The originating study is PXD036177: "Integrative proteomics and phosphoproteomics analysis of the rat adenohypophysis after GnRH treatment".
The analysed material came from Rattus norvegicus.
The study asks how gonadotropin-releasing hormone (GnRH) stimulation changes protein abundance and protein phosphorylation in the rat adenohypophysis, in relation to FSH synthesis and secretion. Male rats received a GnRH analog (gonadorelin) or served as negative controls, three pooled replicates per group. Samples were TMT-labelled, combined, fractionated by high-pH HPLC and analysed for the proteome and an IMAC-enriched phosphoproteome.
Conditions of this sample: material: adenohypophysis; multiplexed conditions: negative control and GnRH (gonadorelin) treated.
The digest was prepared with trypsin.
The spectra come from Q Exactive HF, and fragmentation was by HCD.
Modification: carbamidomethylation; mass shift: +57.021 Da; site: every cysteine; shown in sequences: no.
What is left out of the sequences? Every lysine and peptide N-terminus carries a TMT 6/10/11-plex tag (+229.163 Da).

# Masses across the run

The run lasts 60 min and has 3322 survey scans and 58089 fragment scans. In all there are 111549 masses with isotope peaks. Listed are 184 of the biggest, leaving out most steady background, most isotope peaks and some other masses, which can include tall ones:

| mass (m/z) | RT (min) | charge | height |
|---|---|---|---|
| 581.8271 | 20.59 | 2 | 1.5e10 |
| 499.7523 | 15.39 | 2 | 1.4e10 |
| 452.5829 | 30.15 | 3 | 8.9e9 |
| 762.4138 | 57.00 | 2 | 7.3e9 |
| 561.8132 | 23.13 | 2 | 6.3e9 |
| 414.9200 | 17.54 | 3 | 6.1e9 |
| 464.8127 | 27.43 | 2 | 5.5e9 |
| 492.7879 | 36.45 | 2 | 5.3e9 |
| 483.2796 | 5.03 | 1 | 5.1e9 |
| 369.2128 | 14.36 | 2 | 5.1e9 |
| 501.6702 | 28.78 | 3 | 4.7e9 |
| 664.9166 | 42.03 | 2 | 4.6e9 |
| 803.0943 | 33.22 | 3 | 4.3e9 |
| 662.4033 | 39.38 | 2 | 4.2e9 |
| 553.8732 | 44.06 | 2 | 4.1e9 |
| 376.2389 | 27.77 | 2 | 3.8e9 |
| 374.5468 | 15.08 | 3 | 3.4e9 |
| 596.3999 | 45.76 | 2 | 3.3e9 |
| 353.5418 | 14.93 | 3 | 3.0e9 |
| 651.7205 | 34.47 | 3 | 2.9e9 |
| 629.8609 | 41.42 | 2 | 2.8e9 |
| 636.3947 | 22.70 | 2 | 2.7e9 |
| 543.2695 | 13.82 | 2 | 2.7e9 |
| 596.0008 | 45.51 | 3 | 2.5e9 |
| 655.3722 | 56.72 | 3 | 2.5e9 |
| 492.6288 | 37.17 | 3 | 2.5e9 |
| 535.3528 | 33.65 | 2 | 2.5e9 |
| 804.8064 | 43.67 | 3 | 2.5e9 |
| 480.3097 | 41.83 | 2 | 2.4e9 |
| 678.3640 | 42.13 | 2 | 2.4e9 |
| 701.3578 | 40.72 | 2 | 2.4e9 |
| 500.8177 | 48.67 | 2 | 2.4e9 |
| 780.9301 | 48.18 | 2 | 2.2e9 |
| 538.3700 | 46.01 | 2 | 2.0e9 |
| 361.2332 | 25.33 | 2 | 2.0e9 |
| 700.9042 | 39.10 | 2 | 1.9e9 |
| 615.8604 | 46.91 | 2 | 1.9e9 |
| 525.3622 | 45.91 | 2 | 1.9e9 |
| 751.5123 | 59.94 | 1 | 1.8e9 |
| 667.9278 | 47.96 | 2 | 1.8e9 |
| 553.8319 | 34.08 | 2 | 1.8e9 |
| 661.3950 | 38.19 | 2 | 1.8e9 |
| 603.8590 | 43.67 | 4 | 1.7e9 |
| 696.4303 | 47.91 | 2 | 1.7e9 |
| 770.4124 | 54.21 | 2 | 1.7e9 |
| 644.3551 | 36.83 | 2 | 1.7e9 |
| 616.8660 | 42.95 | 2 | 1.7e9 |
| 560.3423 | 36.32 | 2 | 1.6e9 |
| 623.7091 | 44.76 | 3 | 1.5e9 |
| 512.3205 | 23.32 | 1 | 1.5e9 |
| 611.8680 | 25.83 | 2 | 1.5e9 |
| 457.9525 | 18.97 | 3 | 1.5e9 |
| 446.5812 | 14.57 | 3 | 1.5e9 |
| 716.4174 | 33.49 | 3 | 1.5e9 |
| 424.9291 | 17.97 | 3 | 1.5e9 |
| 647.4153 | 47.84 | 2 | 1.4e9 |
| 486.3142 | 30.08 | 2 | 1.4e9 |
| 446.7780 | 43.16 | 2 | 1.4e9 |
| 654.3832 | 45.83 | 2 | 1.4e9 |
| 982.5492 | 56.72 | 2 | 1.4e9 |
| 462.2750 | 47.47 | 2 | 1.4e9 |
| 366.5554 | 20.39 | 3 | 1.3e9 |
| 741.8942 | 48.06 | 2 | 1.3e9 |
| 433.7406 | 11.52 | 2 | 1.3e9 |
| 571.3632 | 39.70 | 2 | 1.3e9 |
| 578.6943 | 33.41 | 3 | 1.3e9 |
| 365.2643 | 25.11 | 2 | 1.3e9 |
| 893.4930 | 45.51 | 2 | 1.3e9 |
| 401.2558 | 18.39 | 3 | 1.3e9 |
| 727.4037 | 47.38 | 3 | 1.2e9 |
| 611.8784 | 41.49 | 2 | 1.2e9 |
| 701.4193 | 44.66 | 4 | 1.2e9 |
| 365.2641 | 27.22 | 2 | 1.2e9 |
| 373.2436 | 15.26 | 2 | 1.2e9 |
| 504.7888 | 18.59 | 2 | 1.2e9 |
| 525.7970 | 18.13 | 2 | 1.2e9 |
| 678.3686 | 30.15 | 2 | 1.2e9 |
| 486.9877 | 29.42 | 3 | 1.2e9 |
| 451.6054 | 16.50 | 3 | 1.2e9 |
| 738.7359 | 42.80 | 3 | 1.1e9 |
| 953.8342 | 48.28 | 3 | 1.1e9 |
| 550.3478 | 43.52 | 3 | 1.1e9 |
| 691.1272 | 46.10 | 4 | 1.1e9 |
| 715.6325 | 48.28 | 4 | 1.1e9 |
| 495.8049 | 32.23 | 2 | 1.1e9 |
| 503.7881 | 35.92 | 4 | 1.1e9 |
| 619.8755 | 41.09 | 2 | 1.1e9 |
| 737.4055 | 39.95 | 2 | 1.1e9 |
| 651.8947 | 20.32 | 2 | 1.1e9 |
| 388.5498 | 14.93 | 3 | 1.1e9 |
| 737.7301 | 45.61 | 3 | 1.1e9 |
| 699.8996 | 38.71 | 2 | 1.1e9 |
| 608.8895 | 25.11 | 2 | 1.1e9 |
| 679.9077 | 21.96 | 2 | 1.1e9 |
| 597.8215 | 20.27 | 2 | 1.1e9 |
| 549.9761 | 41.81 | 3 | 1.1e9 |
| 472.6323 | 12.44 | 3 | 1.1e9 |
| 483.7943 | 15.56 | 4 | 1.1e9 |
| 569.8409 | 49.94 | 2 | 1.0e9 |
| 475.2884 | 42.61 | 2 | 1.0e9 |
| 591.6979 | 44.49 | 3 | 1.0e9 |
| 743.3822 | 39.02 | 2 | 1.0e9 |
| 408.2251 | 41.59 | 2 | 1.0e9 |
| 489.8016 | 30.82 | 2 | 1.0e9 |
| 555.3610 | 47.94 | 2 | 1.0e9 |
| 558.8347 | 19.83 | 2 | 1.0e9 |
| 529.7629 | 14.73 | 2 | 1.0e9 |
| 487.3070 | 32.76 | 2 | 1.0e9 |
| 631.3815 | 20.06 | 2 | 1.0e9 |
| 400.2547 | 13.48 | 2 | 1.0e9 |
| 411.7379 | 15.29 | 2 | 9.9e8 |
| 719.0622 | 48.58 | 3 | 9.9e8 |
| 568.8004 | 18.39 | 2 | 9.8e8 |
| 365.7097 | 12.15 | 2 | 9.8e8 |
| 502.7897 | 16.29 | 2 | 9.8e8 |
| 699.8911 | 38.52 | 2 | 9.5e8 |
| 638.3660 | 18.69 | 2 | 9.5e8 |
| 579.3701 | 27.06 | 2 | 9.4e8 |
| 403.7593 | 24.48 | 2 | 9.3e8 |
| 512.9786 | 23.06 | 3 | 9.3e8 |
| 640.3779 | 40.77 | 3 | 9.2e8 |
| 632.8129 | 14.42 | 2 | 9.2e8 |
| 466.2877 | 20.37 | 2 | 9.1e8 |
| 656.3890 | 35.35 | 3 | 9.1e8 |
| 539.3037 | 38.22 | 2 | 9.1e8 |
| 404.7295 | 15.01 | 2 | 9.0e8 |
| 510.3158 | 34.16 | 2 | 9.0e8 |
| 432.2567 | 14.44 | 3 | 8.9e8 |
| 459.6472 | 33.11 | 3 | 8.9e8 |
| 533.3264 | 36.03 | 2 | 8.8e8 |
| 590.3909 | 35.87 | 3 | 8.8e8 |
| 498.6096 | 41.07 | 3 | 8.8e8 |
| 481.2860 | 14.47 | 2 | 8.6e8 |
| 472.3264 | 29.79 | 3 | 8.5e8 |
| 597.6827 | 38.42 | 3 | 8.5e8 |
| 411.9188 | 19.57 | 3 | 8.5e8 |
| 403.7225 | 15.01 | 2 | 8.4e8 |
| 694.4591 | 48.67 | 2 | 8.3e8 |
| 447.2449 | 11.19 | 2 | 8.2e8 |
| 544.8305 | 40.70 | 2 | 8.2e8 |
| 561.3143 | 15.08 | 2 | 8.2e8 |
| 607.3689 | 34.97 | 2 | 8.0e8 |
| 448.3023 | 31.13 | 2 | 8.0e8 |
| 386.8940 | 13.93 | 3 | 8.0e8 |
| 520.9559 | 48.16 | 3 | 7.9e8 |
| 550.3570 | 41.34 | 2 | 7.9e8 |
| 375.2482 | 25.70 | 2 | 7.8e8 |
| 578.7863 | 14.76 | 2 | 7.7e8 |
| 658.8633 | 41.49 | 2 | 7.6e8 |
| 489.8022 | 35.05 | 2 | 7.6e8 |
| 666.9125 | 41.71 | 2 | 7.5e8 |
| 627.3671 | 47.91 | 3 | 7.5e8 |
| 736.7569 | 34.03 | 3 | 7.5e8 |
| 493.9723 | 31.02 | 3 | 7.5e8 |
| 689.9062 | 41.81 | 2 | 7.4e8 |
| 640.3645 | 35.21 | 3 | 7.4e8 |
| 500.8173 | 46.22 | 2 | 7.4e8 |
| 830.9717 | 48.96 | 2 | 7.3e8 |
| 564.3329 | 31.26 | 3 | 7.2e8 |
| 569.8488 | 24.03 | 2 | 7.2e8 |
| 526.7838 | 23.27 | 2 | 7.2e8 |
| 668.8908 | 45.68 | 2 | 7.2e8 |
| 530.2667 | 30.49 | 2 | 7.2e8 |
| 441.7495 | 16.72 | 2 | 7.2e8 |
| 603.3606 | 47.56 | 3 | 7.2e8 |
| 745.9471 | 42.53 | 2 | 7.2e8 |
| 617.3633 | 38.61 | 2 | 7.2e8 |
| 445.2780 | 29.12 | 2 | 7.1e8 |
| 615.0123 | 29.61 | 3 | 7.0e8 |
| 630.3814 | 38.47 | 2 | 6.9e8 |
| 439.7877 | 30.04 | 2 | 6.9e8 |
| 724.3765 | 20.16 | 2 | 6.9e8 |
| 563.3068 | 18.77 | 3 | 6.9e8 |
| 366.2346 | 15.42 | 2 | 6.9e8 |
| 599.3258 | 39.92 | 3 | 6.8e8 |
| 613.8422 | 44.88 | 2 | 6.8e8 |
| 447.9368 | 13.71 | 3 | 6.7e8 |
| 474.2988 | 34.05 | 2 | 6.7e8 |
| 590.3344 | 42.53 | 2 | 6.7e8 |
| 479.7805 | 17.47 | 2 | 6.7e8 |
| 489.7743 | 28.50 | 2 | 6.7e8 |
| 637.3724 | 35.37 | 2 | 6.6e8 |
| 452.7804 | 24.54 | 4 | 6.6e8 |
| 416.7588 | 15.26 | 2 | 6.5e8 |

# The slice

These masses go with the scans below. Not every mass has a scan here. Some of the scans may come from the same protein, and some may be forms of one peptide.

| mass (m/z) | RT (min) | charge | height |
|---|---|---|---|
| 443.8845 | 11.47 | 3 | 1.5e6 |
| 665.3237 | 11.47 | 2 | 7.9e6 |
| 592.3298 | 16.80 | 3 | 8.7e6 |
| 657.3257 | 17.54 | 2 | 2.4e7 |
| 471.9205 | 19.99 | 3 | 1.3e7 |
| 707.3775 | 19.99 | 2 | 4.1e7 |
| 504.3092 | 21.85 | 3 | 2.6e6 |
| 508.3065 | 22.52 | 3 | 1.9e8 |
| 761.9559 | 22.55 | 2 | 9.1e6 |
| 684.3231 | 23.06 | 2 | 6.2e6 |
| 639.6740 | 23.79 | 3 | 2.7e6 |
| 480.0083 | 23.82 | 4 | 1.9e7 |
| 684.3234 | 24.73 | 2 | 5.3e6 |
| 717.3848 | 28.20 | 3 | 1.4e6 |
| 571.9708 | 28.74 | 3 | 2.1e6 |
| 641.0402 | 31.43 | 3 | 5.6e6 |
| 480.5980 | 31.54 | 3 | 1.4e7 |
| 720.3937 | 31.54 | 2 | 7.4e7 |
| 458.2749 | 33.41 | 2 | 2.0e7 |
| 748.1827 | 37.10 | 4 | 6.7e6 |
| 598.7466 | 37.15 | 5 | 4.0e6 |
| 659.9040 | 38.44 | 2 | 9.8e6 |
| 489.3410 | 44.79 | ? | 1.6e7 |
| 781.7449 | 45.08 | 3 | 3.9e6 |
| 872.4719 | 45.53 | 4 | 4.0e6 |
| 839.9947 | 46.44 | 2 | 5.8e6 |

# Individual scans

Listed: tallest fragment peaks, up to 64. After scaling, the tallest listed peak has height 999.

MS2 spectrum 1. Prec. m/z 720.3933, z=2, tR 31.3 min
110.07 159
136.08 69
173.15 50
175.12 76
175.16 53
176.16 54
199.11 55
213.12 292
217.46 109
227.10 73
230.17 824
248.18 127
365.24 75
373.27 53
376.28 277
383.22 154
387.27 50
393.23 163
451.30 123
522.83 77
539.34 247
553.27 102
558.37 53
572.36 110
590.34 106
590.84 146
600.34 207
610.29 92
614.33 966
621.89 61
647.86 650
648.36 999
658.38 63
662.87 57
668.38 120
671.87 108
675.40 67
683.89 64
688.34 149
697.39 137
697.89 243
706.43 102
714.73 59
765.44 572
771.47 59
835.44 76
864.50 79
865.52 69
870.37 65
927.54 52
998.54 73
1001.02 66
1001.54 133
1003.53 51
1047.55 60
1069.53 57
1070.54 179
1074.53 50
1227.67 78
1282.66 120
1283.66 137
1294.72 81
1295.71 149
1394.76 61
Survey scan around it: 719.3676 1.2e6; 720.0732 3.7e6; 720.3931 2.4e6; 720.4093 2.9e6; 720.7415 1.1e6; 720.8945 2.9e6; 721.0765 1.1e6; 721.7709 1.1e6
Likeliest peptide: YCGPYKPP 95%
Protein: N(4)-(Beta-N-acetylglucosaminyl)-L-asparaginase (Aga, P30919)
Ion assignments:
213.12,y2
1047.55,y7
393.23,b1
553.27,b2
610.29,b3
1227.67,b6
614.33,b6(2+)
365.24,a1
136.08,immonium Y
230.17,intact tag

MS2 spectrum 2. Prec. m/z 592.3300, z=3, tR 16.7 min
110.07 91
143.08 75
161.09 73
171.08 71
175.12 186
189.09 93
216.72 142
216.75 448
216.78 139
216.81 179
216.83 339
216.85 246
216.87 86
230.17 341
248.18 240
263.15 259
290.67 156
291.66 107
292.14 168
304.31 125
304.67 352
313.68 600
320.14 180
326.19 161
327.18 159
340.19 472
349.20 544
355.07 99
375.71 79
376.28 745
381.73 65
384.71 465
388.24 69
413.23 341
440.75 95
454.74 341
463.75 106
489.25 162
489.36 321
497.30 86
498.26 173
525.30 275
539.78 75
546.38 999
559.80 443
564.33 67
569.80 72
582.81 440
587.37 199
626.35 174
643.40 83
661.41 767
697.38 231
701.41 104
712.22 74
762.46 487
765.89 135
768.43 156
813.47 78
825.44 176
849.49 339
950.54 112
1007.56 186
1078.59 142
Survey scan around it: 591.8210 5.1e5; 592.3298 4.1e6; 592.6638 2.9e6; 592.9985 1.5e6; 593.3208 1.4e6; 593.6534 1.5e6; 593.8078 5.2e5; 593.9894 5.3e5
Likeliest peptide: TGHTAAGTSTN[Deamidated]GLK 99%
Protein: N(4)-(Beta-N-acetylglucosaminyl)-L-asparaginase (Aga, P30919)
Ion assignments:
376.28,y1
489.36,y2
546.38,y3
661.41,y4
762.46,y5
381.73,y5(2+)
849.49,y6
950.54,y7
1007.56,y8
1078.59,y9
388.24,b2
525.30,b3
263.15,b3(2+)
626.35,b4
313.68,b4(2+)
697.38,b5
349.20,b5(2+)
768.43,b6
384.71,b6(2+)
825.44,b7
413.23,b7(2+)
463.75,b8(2+)
643.40,y4-H2O
304.67,b4-H2O(2+)
340.19,b5-H2O(2+)
375.71,b6-H2O(2+)
454.74,b8-H2O(2+)
498.26,b9-H2O(2+)
497.30,a3
143.08,AA internal
161.09,TS-CO internal
171.08,TS-H2O internal
189.09,TS internal
110.07,immonium H
230.17,intact tag

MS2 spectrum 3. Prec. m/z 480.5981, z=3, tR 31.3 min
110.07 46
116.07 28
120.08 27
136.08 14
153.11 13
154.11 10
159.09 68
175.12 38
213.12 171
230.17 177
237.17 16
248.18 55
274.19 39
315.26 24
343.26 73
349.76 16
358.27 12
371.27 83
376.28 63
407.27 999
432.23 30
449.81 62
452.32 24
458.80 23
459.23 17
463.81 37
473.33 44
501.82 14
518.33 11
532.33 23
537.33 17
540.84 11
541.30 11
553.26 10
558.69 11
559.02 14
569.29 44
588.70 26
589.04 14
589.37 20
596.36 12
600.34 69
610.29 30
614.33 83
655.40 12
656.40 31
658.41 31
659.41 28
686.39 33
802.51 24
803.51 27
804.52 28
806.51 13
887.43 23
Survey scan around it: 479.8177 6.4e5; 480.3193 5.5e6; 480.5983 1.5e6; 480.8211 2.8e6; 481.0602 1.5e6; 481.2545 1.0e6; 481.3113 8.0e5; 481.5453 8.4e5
Likeliest peptide: YCGPYKPP 45%
Protein: N(4)-(Beta-N-acetylglucosaminyl)-L-asparaginase (Aga, P30919), if the peptide is right
Ion assignments:
116.07,y1
213.12,y2
553.26,b2
610.29,b3
614.33,b6(2+)
136.08,immonium Y
230.17,intact tag

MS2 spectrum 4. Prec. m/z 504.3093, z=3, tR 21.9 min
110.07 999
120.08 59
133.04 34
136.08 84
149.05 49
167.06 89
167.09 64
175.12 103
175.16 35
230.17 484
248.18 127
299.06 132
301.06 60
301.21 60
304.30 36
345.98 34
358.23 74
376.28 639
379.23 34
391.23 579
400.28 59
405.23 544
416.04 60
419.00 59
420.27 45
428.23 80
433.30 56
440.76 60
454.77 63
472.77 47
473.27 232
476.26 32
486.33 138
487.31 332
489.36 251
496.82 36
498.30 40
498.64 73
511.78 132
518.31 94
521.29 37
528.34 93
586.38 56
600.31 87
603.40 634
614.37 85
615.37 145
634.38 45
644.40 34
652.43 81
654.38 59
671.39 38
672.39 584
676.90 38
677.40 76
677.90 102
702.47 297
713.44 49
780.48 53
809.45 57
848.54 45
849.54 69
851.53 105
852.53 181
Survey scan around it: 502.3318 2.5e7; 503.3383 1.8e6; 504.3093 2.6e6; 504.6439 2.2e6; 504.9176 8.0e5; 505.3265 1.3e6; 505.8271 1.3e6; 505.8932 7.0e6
Likeliest peptide: AVQSGHVNLK 99%
Protein: Transcription initiation factor TFIID subunit 7 (Taf7, A0A8I6ABH9)
Ion assignments:
376.28,y1
489.36,y2
603.40,y3
702.47,y4
420.27,y5(2+)
301.21,b1
400.28,b2
528.34,b3
615.37,b4
672.39,b5
809.45,b6
405.23,b6(2+)
454.77,b7(2+)
511.78,b8(2+)
586.38,y3-NH3
654.38,b5-H2O
498.30,prec-H2O(3+)
498.64,prec-NH3(3+)
110.07,immonium H
230.17,intact tag

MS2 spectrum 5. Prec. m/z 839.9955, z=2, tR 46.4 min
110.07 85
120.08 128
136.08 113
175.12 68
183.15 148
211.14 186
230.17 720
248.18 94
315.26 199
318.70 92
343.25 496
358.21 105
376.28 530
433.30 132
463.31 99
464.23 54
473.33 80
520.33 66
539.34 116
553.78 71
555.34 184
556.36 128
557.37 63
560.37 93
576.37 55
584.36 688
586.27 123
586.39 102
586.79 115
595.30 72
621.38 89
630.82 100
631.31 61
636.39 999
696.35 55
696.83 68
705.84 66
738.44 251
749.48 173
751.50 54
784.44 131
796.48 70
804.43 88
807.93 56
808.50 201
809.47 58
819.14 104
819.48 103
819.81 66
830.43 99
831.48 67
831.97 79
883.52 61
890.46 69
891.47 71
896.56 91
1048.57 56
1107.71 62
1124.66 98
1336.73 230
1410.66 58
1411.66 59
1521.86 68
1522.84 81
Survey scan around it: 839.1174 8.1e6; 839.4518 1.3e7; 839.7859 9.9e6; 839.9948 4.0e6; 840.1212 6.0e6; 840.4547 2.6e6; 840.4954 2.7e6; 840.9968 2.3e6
Likeliest peptide: LPDLQVYTSGK 99%
Protein: Surfeit 2 (Surf2, A6JTJ3)
Ion assignments:
376.28,y1
433.30,y2
520.33,y3
621.38,y4
784.44,y5
883.52,y6
1124.66,y8
1336.73,y10
343.25,b1
555.34,b3
796.48,b5
315.26,a1
831.48,prec-NH3(2+)
136.08,immonium Y
230.17,intact tag

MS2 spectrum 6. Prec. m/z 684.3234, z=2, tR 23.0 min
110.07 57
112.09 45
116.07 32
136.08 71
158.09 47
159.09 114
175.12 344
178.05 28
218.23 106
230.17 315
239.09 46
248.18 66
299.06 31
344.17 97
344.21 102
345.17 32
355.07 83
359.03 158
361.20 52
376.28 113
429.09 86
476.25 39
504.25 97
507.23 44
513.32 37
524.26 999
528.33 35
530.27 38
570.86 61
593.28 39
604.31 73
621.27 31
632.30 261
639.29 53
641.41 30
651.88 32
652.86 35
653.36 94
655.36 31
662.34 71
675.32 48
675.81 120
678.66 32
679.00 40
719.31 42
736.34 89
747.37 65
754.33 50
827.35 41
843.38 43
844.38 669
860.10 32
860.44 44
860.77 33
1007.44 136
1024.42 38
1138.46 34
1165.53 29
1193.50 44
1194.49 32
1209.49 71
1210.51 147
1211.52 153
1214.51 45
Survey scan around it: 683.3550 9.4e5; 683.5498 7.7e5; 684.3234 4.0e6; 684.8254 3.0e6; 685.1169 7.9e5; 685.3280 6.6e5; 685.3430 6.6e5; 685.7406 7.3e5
Likeliest peptide: NCQPN[Deamidated]YWR 99%
Protein: N(4)-(Beta-N-acetylglucosaminyl)-L-asparaginase (Aga, P30919)
Ion assignments:
175.12,y1
361.20,y2
524.26,y3
639.29,y4
736.34,y5
1024.42,y7
344.21,b1
504.25,b2
632.30,b3
844.38,b5
1007.44,b6
158.09,y1-NH3
344.17,y2-NH3
507.23,y3-NH3
719.31,y5-NH3
827.35,b5-NH3
476.25,a2
604.31,a3
675.32,prec-H2O(2+)
675.81,prec-NH3(2+)
112.09,immonium R-NH3
136.08,immonium Y
159.09,immonium W
230.17,intact tag

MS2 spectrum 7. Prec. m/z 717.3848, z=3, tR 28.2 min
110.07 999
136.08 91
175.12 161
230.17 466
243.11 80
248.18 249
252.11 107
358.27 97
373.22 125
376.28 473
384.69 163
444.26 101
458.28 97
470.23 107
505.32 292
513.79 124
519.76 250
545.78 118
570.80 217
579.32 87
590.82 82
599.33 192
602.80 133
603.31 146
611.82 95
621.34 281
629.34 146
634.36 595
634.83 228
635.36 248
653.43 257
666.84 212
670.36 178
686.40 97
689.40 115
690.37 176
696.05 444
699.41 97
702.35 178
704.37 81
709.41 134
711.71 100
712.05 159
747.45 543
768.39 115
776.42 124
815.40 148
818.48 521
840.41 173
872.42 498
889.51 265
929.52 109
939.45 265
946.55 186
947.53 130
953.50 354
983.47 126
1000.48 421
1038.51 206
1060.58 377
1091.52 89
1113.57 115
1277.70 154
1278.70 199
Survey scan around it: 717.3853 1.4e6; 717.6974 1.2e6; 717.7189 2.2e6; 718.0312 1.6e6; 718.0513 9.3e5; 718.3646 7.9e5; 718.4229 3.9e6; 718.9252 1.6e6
Likeliest peptide: M[Oxidation]VYNSLHNQAIEEK 99%
Protein: N(4)-(Beta-N-acetylglucosaminyl)-L-asparaginase (Aga, P30919)
Ion assignments:
376.28,y1
505.32,y2
634.36,y3
747.45,y4
818.48,y5
946.55,y6
1060.58,y7
599.33,y8(2+)
840.41,b5
953.50,b6
545.78,b7(2+)
602.80,b8(2+)
666.84,b9(2+)
702.35,b10(2+)
358.27,y1-H2O
929.52,y6-NH3
590.82,y8-NH3(2+)
690.37,y10-H2O(2+)
776.42,b5-CH4SO
889.51,b6-CH4SO
696.05,prec-CH4SO(3+)
711.71,prec-NH3(3+)
243.11,NQ internal
252.11,HN internal
110.07,immonium H
136.08,immonium Y
230.17,intact tag
603.31,b8(2+) M+1
712.05,prec-NH3(3+) M+1

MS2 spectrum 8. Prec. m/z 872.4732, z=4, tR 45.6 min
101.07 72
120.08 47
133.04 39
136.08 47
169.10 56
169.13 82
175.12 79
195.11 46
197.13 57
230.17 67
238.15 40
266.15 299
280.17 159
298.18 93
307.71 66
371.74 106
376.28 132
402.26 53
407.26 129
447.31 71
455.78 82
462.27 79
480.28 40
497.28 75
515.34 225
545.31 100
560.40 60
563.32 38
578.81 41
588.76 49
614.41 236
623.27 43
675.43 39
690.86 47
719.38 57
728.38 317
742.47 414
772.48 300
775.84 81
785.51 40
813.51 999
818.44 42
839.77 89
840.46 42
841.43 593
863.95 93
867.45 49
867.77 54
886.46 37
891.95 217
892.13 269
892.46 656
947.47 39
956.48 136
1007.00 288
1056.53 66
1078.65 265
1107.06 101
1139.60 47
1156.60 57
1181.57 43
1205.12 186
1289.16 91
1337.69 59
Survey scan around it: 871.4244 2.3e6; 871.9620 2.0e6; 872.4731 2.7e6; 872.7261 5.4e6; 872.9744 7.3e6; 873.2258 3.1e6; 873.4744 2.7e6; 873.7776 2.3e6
Likeliest peptide: TALVQAPPAPVTVTETPEPAMPSGVYRPPGAR 99%
Protein: Protein CDV3 homolog (Cdv3, Q5XIM5)
Ion assignments:
175.12,y1
497.28,y5
578.81,y11(2+)
728.38,y14(2+)
841.43,y16(2+)
891.95,y17(2+)
956.48,y18(2+)
1007.00,y19(2+)
1056.53,y20(2+)
1107.06,y21(2+)
1205.12,y23(2+)
1289.16,y25(2+)
1337.69,y26(2+)
892.13,y26(3+)
402.26,b2
515.34,b3
614.41,b4
742.47,b5
813.51,b6
1078.65,b9
1139.60,y11-NH3
719.38,y14-H2O(2+)
947.47,y18-H2O(2+)
785.51,a6
169.10,AP internal
169.13,PV-CO internal
195.11,PP internal
197.13,PV internal
266.15,APP internal
280.17,PVT-H2O internal
298.18,PVT internal
462.27,PPAPV internal
101.07,immonium Q
136.08,immonium Y
230.17,intact tag
892.46,y26(3+) M+1

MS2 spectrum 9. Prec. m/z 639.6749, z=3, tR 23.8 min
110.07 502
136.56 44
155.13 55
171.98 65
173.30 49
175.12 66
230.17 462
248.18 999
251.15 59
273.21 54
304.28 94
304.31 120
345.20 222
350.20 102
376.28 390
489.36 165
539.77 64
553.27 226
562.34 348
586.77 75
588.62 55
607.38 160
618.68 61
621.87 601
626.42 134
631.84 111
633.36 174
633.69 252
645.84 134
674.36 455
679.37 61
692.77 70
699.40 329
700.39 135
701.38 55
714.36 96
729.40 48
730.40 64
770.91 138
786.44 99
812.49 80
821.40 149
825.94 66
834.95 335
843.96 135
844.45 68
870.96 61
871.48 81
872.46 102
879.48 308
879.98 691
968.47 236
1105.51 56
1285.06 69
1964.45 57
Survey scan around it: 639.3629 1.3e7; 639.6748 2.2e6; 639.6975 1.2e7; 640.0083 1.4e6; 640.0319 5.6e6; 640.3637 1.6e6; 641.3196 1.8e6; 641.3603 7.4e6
Likeliest peptide: GEQGYGFHLHGEK 99%
Protein: Na(+)/H(+) exchange regulatory cofactor NHE-RF2 (Nherf2, Q920G2)
Ion assignments:
376.28,y1
562.34,y3
699.40,y4
350.20,y4(2+)
812.49,y5
821.40,b6
968.47,b7
553.27,b8(2+)
110.07,immonium H
230.17,intact tag

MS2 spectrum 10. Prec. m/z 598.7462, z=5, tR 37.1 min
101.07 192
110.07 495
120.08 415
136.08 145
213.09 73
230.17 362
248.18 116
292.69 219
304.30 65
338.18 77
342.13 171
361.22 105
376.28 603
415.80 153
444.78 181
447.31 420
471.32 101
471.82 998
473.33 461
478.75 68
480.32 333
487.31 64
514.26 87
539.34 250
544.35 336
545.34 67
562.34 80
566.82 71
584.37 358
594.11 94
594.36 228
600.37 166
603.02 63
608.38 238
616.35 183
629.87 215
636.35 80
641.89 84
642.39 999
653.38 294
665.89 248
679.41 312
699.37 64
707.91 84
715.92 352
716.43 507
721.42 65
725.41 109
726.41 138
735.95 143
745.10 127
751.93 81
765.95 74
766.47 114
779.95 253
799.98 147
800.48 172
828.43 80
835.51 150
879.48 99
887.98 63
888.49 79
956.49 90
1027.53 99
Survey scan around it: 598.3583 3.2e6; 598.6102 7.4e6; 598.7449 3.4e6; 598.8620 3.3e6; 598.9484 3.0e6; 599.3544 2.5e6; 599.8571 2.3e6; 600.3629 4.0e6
Likeliest peptide: ELLKPEDFQTDQQEKPK 99%
Protein: Surfeit 2 (Surf2, A6JTJ3)
Ion assignments:
376.28,y1
473.33,y2
415.80,y3(2+)
480.32,y4(2+)
544.35,y5(2+)
608.38,y6(2+)
665.89,y7(2+)
471.82,b4(2+)
642.39,b7(2+)
715.92,b8(2+)
779.95,b9(2+)
887.98,b11(2+)
707.91,y8-NH3(2+)
879.48,b11-NH3(2+)
342.13,PED internal
487.31,EK internal
101.07,immonium Q
120.08,immonium F
230.17,intact tag
716.43,b8(2+) M+1
888.49,b11(2+) M+1

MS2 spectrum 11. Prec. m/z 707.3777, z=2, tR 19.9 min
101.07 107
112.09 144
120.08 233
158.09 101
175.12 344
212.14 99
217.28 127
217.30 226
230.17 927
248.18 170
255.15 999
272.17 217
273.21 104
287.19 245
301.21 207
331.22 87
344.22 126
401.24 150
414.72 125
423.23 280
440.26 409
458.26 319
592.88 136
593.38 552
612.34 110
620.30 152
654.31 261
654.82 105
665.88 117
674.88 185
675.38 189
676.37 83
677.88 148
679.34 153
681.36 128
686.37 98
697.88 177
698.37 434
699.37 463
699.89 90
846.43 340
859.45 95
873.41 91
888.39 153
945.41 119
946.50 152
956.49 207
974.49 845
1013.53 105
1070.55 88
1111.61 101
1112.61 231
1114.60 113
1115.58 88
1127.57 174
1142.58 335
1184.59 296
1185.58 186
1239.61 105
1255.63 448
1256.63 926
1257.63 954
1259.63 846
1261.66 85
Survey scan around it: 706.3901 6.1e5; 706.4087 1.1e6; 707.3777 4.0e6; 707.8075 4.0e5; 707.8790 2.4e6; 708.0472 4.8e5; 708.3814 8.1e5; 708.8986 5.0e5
Likeliest peptide: GGGGPGSFQPAPR 99%
Protein: Transcriptional regulator protein Pur-beta (Purb, Q68A21)
Ion assignments:
175.12,y1
272.17,y2
440.26,y4
859.45,y8
956.49,y9
1013.53,y10
1070.55,y11
1127.57,y12
287.19,b1
344.22,b2
401.24,b3
458.26,b4
612.34,b6
699.37,b7
846.43,b8
974.49,b9
1142.58,b11
158.09,y1-NH3
255.15,y2-NH3
423.23,y4-NH3
681.36,b7-H2O
946.50,a9
698.37,prec-H2O(2+)
101.07,immonium Q
112.09,immonium R-NH3
120.08,immonium F
230.17,intact tag

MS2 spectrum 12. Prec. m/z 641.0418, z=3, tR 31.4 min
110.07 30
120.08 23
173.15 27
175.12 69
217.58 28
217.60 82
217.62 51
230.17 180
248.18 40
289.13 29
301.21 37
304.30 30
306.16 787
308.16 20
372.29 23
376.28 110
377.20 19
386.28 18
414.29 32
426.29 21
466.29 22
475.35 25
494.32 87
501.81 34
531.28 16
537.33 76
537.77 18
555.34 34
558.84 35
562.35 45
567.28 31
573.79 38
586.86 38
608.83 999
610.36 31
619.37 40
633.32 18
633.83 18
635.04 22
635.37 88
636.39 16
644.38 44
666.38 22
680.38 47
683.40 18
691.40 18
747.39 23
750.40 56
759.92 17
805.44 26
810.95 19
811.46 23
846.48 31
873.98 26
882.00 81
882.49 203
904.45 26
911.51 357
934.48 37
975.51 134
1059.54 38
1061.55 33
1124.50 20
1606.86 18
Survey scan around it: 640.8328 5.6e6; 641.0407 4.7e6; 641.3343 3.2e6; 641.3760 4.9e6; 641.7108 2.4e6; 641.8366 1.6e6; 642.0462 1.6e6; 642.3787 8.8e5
Likeliest peptide: AITKDENEWK 90%
Protein: Protein CDV3 homolog (Cdv3, Q5XIM5)
Ion assignments:
376.28,y1
562.35,y2
691.40,y3
805.44,y4
934.48,y5
810.95,y9(2+)
301.21,b1
414.29,b2
494.32,b5(2+)
558.84,b6(2+)
680.38,b8(2+)
635.37,prec-NH3(3+)
230.17,intact tag

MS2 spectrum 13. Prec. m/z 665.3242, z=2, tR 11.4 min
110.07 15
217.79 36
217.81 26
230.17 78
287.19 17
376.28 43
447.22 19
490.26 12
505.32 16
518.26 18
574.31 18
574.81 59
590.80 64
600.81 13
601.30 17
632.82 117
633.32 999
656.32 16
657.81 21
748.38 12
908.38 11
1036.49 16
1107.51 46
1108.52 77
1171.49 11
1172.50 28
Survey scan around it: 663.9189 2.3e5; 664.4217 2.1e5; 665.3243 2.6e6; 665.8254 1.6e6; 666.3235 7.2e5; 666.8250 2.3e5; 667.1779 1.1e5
Likeliest peptide: GCAM[Oxidation]CEK 90%
Protein: N(4)-(Beta-N-acetylglucosaminyl)-L-asparaginase (Aga, P30919)
Ion assignments:
376.28,y1
505.32,y2
287.19,b1
447.22,b2
518.26,b3
748.38,y4-CH4SO
490.26,a3
633.32,prec-CH4SO(2+)
656.32,prec-H2O(2+)
230.17,intact tag

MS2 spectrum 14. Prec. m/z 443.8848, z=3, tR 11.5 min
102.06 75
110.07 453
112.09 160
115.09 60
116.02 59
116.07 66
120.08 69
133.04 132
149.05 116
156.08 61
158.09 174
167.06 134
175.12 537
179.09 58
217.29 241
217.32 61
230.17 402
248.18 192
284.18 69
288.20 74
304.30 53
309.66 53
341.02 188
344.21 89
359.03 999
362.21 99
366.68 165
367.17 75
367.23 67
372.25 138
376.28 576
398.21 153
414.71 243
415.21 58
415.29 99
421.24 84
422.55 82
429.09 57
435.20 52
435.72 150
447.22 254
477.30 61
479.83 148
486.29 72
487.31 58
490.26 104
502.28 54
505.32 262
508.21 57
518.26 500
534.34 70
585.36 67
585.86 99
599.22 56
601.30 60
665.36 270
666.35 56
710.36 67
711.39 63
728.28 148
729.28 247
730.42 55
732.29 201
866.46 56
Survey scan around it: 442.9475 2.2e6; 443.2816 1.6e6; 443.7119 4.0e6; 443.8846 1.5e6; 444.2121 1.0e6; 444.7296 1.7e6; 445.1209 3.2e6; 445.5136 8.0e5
Same neutral mass as scan 13, in a different charge state and at about the same time. The peaks in common include that scan's b2, b3, y1 and y2.
Likeliest peptide: GCAM[Oxidation]CEK 99%
Protein: N(4)-(Beta-N-acetylglucosaminyl)-L-asparaginase (Aga, P30919)
Ion assignments:
376.28,y1
505.32,y2
447.22,b2
518.26,b3
487.31,y2-H2O
601.30,b4-CH4SO
490.26,a3
422.55,prec-CH4SO(3+)
102.06,immonium E
133.04,immonium C(cam)
230.17,intact tag

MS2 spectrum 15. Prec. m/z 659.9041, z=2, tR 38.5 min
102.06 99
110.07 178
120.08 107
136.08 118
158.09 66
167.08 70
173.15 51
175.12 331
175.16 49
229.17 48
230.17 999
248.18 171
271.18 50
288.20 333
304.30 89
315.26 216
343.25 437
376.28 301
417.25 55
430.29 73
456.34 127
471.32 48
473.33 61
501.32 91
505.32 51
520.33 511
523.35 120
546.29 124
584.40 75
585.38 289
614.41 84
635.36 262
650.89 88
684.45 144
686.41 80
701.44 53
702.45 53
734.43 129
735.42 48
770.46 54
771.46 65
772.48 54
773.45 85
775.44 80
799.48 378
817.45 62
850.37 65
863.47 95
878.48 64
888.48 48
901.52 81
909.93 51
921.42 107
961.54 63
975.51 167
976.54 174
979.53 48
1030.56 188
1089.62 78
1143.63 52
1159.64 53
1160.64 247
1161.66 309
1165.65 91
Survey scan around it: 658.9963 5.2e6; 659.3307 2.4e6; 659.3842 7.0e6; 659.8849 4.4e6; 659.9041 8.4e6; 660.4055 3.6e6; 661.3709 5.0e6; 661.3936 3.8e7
Likeliest peptide: IIEVM[Oxidation]ILSR 75%
Protein: RCG28804 (rCG_28804, A6HVM8), if the peptide is right
Ion assignments:
175.12,y1
635.36,y5
734.43,y6
863.47,y7
976.54,y8
343.25,b1
456.34,b2
585.38,b3
684.45,b4
158.09,y1-NH3
315.26,a1
650.89,prec-H2O(2+)
102.06,immonium E
230.17,intact tag

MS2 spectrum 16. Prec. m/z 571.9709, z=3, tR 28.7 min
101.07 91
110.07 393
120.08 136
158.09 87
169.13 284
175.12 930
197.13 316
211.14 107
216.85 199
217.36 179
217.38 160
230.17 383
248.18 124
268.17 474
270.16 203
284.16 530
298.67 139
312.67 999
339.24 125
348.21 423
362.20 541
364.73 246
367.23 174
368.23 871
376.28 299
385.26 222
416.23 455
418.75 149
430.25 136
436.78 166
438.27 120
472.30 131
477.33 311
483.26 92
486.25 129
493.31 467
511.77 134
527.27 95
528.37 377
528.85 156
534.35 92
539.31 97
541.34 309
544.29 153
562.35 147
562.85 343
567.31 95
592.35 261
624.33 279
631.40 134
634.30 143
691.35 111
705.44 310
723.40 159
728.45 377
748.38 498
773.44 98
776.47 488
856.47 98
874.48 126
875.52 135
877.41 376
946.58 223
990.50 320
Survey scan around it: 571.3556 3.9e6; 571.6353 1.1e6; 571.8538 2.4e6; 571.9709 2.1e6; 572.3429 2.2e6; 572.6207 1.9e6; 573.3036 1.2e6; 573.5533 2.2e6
Likeliest peptide: EAHGVLEGFQPSGR at M+1 99%
Protein: Phosphatidylinositol-glycan-specific phospholipase D (Gpld1, Q8R2H5)
Ion assignments:
175.12,y1
416.23,y4
544.29,y5
691.35,y6
748.38,y7
877.41,y8
990.50,y9
430.25,b2
567.31,b3
284.16,b3(2+)
624.33,b4
312.67,b4(2+)
723.40,b5
362.20,b5(2+)
418.75,b6(2+)
483.26,b7(2+)
511.77,b8(2+)
158.09,y1-NH3
101.07,immonium Q
110.07,immonium H
120.08,immonium F
230.17,intact tag

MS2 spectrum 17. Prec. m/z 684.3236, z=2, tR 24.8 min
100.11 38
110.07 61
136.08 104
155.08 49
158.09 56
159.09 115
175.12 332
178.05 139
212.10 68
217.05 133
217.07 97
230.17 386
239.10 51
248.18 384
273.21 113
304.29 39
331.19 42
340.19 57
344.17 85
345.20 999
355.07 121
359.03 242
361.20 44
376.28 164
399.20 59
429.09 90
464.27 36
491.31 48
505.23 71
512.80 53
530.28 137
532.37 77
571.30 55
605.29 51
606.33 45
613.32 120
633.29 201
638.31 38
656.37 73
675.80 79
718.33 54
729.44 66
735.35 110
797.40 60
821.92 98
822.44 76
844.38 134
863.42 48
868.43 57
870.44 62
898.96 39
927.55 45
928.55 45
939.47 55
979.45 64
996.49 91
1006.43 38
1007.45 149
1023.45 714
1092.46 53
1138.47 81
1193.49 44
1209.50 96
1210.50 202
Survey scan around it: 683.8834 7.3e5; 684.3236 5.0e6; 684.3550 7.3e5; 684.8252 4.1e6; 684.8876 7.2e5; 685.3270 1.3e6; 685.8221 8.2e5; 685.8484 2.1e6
The same precursor as scan 6, but 2 min later. A modification may sit on another residue here, which would move the fragments between the two sites. The peaks in common include scan 6's b5, b6, y1 and y2.
Likeliest peptide: N[Deamidated]CQPNYWR 99%
Protein: N(4)-(Beta-N-acetylglucosaminyl)-L-asparaginase (Aga, P30919)
Ion assignments:
175.12,y1
361.20,y2
735.35,y5
863.42,y6
1023.45,y7
345.20,b1
505.23,b2
633.29,b3
844.38,b5
1007.45,b6
158.09,y1-NH3
718.33,y5-NH3
605.29,a3
979.45,a6
675.80,prec-NH3(2+)
212.10,PN internal
136.08,immonium Y
159.09,immonium W
230.17,intact tag

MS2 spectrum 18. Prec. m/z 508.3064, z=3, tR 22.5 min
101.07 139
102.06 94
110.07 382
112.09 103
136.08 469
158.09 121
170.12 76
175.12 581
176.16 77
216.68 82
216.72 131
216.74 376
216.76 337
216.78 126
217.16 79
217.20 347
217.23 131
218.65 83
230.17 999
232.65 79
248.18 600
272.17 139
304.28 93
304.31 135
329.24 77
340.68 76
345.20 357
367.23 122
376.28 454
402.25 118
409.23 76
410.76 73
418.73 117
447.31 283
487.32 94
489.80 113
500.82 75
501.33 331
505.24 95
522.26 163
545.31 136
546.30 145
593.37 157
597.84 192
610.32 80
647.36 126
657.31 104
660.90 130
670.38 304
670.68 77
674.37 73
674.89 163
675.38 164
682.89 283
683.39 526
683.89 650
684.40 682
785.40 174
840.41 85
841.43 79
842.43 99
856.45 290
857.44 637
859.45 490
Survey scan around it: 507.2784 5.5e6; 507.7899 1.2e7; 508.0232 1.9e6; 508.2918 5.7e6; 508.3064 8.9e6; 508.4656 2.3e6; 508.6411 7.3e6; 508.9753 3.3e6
Likeliest peptide: VSEVKPSYR 98%
Protein: Transcriptional regulator protein Pur-beta (Purb, Q68A21)
Ion assignments:
175.12,y1
522.26,y4
489.80,y6(2+)
597.84,y8(2+)
329.24,b1
545.31,b3
501.33,b5(2+)
593.37,b7(2+)
674.89,b8(2+)
158.09,y1-NH3
505.24,y4-NH3
102.06,immonium E
112.09,immonium R-NH3
136.08,immonium Y
230.17,intact tag

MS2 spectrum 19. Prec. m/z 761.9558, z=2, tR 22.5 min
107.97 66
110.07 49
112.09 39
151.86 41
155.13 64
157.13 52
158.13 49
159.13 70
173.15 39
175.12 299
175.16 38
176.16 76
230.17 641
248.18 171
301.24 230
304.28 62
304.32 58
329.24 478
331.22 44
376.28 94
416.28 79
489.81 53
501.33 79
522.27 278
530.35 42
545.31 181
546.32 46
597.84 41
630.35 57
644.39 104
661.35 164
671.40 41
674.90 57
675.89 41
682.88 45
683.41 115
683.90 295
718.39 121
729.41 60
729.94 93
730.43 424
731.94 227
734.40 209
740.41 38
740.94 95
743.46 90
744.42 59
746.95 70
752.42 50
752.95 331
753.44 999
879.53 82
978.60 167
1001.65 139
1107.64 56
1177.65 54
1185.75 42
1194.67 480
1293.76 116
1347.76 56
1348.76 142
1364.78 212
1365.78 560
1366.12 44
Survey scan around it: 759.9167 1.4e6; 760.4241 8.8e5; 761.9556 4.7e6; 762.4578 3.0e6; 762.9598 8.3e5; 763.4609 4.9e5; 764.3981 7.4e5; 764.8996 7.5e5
Same neutral mass as scan 18, in a different charge state and at about the same time. The peaks in common include scan 18's b1, b3, b5(2+), b8(2+), y1, y4, y6(2+) and y8(2+).
Likeliest peptide: VSEVKPSYR 99%
Protein: Transcriptional regulator protein Pur-beta (Purb, Q68A21)
Ion assignments:
175.12,y1
522.27,y4
879.53,y5
978.60,y6
489.81,y6(2+)
1107.64,y7
1194.67,y8
597.84,y8(2+)
329.24,b1
416.28,b2
545.31,b3
644.39,b4
1001.65,b5
501.33,b5(2+)
1185.75,b7
674.90,b8(2+)
1177.65,y8-NH3
301.24,a1
752.95,prec-H2O(2+)
753.44,prec-NH3(2+)
112.09,immonium R-NH3
230.17,intact tag

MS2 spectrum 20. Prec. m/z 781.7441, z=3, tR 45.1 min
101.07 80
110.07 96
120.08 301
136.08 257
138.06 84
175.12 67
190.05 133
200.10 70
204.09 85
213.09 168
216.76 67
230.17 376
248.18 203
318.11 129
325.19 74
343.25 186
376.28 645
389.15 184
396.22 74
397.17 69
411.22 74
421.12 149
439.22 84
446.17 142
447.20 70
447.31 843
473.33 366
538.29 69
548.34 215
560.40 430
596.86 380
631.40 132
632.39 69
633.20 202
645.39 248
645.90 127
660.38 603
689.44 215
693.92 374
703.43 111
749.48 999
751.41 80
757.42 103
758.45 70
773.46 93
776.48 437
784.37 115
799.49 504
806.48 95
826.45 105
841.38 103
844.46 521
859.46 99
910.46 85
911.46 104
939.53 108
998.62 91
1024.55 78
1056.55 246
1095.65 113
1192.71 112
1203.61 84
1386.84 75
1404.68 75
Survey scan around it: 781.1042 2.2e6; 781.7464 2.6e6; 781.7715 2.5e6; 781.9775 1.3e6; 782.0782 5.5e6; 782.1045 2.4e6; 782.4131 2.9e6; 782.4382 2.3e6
Likeliest peptide: LSTEPSPDFSNYSEIAK 99%
Protein: Reticulon-4 (Rtn4, Q9JK11)
Ion assignments:
376.28,y1
447.31,y2
560.40,y3
689.44,y4
776.48,y5
939.53,y6
343.25,b1
660.38,b4
844.46,b6
1056.55,b8
1203.61,b9
1404.68,b11
826.45,b6-H2O
213.09,PD internal
397.17,PSPD internal
120.08,immonium F
136.08,immonium Y
230.17,intact tag

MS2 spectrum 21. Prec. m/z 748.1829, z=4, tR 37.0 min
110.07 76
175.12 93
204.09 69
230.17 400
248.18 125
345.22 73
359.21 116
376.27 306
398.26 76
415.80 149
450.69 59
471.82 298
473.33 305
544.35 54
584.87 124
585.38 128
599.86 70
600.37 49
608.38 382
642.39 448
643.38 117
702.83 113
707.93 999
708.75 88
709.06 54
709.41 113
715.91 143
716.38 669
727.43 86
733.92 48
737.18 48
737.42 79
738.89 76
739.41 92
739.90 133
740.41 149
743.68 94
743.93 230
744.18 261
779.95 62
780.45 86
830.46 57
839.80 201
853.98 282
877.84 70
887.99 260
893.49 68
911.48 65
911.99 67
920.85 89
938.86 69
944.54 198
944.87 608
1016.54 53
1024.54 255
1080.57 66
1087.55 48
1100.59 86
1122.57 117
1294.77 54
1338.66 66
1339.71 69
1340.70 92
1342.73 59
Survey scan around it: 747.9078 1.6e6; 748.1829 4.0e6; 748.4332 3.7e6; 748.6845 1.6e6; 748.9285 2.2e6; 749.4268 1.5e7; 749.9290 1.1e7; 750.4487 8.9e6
The same neutral mass as scan 10, at another charge and at about the same time. Recurring here: scan 10's b8(2+), b9(2+), b11(2+), y1, y2, y3(2+), y5(2+) and y6(2+).
Likeliest peptide: ELLKPEDFQTDQQEKPK 99%
Protein: Surfeit 2 (Surf2, A6JTJ3)
Ion assignments:
376.27,y1
473.33,y2
415.80,y3(2+)
544.35,y5(2+)
608.38,y6(2+)
780.45,y9(2+)
853.98,y10(2+)
1024.54,y13(2+)
877.84,y16(3+)
359.21,b1
585.38,b3
471.82,b4(2+)
584.87,b6(2+)
642.39,b7(2+)
715.91,b8(2+)
779.95,b9(2+)
830.46,b10(2+)
887.99,b11(2+)
1080.57,b14(2+)
839.80,b15(3+)
599.86,y6-NH3(2+)
743.68,prec-H2O(4+)
743.93,prec-NH3(4+)
230.17,intact tag
744.18,prec-NH3(4+) M+1

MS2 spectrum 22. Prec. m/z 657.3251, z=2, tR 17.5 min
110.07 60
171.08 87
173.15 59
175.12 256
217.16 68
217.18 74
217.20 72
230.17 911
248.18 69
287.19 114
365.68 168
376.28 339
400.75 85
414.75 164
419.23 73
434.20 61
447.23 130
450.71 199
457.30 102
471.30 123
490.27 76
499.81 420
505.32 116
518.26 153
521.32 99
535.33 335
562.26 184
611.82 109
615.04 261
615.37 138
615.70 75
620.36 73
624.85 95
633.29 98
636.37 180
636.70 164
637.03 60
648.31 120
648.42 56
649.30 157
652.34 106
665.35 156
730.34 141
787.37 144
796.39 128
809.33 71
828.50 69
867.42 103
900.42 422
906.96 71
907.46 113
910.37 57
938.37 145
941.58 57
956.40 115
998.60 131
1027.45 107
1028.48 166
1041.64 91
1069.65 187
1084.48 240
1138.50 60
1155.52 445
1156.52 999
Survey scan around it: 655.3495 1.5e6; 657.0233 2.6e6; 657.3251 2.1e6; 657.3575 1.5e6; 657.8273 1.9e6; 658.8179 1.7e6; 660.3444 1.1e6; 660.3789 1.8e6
Relative to scan 14, the neutral mass is about 16.00 Da lighter. Recurring here: scan 14's b2, b3, y1 and y2.
Likeliest peptide: GCAMCEK 99%
Protein: N(4)-(Beta-N-acetylglucosaminyl)-L-asparaginase (Aga, P30919)
Ion assignments:
376.28,y1
505.32,y2
665.35,y3
796.39,y4
867.42,y5
1027.45,y6
287.19,b1
447.23,b2
518.26,b3
649.30,b4
809.33,b5
938.37,b6
419.23,a2
490.27,a3
648.31,prec-H2O(2+)
230.17,intact tag

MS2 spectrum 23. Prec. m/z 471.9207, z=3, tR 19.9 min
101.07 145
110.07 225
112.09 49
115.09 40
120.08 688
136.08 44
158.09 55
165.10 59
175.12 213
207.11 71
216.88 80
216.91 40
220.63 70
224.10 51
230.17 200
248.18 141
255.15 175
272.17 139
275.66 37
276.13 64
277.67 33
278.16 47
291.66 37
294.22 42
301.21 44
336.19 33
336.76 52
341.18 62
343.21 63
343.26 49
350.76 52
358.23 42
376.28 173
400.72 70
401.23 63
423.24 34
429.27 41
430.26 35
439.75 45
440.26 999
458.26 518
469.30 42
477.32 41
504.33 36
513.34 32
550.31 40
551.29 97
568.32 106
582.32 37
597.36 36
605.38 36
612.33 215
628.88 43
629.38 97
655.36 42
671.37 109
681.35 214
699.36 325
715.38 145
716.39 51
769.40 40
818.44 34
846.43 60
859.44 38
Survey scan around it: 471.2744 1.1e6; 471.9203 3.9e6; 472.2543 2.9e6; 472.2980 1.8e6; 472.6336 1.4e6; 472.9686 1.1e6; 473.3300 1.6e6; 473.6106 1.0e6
The same neutral mass as scan 11, in a different charge state and at about the same time. The peaks in common include scan 11's b4, b6, b7, b8, y1, y2, y4 and y8.
Likeliest peptide: GGGGPGSFQPAPR 99%
Protein: Transcriptional regulator protein Pur-beta (Purb, Q68A21)
Ion assignments:
175.12,y1
272.17,y2
343.21,y3
440.26,y4
220.63,y4(2+)
568.32,y5
859.44,y8
458.26,b4
612.33,b6
699.36,b7
846.43,b8
158.09,y1-NH3
255.15,y2-NH3
423.24,y4-NH3
551.29,y5-NH3
681.35,b7-H2O
430.26,a4
671.37,a7
818.44,a8
276.13,FQ internal
101.07,immonium Q
112.09,immonium R-NH3
120.08,immonium F
230.17,intact tag

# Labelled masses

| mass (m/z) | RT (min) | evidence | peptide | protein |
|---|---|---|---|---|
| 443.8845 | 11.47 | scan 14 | GCAM[Oxidation]CEK | Aga |
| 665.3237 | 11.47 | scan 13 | GCAM[Oxidation]CEK | Aga |
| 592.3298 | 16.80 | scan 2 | TGHTAAGTSTN[Deamidated]GLK | Aga |
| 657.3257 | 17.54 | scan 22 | GCAMCEK | Aga |
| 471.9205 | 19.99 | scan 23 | GGGGPGSFQPAPR | Purb |
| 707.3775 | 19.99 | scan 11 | GGGGPGSFQPAPR | Purb |
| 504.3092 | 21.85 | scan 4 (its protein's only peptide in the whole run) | AVQSGHVNLK | Taf7 (rests on one peptide) |
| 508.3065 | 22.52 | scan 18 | VSEVKPSYR | Purb |
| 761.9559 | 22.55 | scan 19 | VSEVKPSYR | Purb |
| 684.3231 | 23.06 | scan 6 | NCQPN[Deamidated]YWR | Aga |
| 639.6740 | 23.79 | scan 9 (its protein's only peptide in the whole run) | GEQGYGFHLHGEK | Nherf2 (rests on one peptide) |
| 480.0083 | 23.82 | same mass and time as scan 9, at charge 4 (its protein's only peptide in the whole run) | GEQGYGFHLHGEK | Nherf2 (rests on one peptide) |
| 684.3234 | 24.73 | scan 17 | N[Deamidated]CQPNYWR | Aga |
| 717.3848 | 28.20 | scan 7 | M[Oxidation]VYNSLHNQAIEEK | Aga |
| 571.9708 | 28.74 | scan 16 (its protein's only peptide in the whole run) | EAHGVLEGFQPSGR at M+1 | Gpld1 (rests on one peptide) |
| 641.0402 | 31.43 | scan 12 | AITKDENEWK | Cdv3 |
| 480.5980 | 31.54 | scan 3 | YCGPYKPP (only a guess) | Aga, if the peptide is right |
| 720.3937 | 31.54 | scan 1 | YCGPYKPP | Aga |
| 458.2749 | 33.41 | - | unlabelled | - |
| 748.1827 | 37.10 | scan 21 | ELLKPEDFQTDQQEKPK | Surf2 |
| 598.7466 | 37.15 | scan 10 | ELLKPEDFQTDQQEKPK | Surf2 |
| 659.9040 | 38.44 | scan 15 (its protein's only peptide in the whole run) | IIEVM[Oxidation]ILSR (uncertain) | RCG28804 (A6HVM8), if the peptide is right (rests on one peptide) |
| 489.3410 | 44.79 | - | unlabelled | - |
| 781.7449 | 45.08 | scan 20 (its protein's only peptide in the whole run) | LSTEPSPDFSNYSEIAK | Rtn4 (rests on one peptide) |
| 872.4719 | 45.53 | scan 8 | TALVQAPPAPVTVTETPEPAMPSGVYRPPGAR | Cdv3 |
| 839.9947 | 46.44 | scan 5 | LPDLQVYTSGK | Surf2 |

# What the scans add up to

- Scans 1, 2, 6, 7, 13, 14, 17 and 22: 5 peptides of N(4)-(Beta-N-acetylglucosaminyl)-L-asparaginase (Aga, P30919). These scans cover residues 60-66, 162-169, 178-185, 214-227 and 328-341 of its 345 residues. Scan 3 may belong here too.
- Scans 5, 10 and 21: 2 peptides of Surfeit 2 (Surf2, A6JTJ3). These scans cover residues 45-55 and 186-202 of its 253 residues.
- Scans 8 and 12: 2 peptides of Protein CDV3 homolog (Cdv3, Q5XIM5). These scans cover residues 102-111 and 167-198 of its 236 residues.
- Scans 11, 18, 19 and 23: 2 peptides of Transcriptional regulator protein Pur-beta (Purb, Q68A21). These scans cover residues 11-23 and 250-258 of its 315 residues.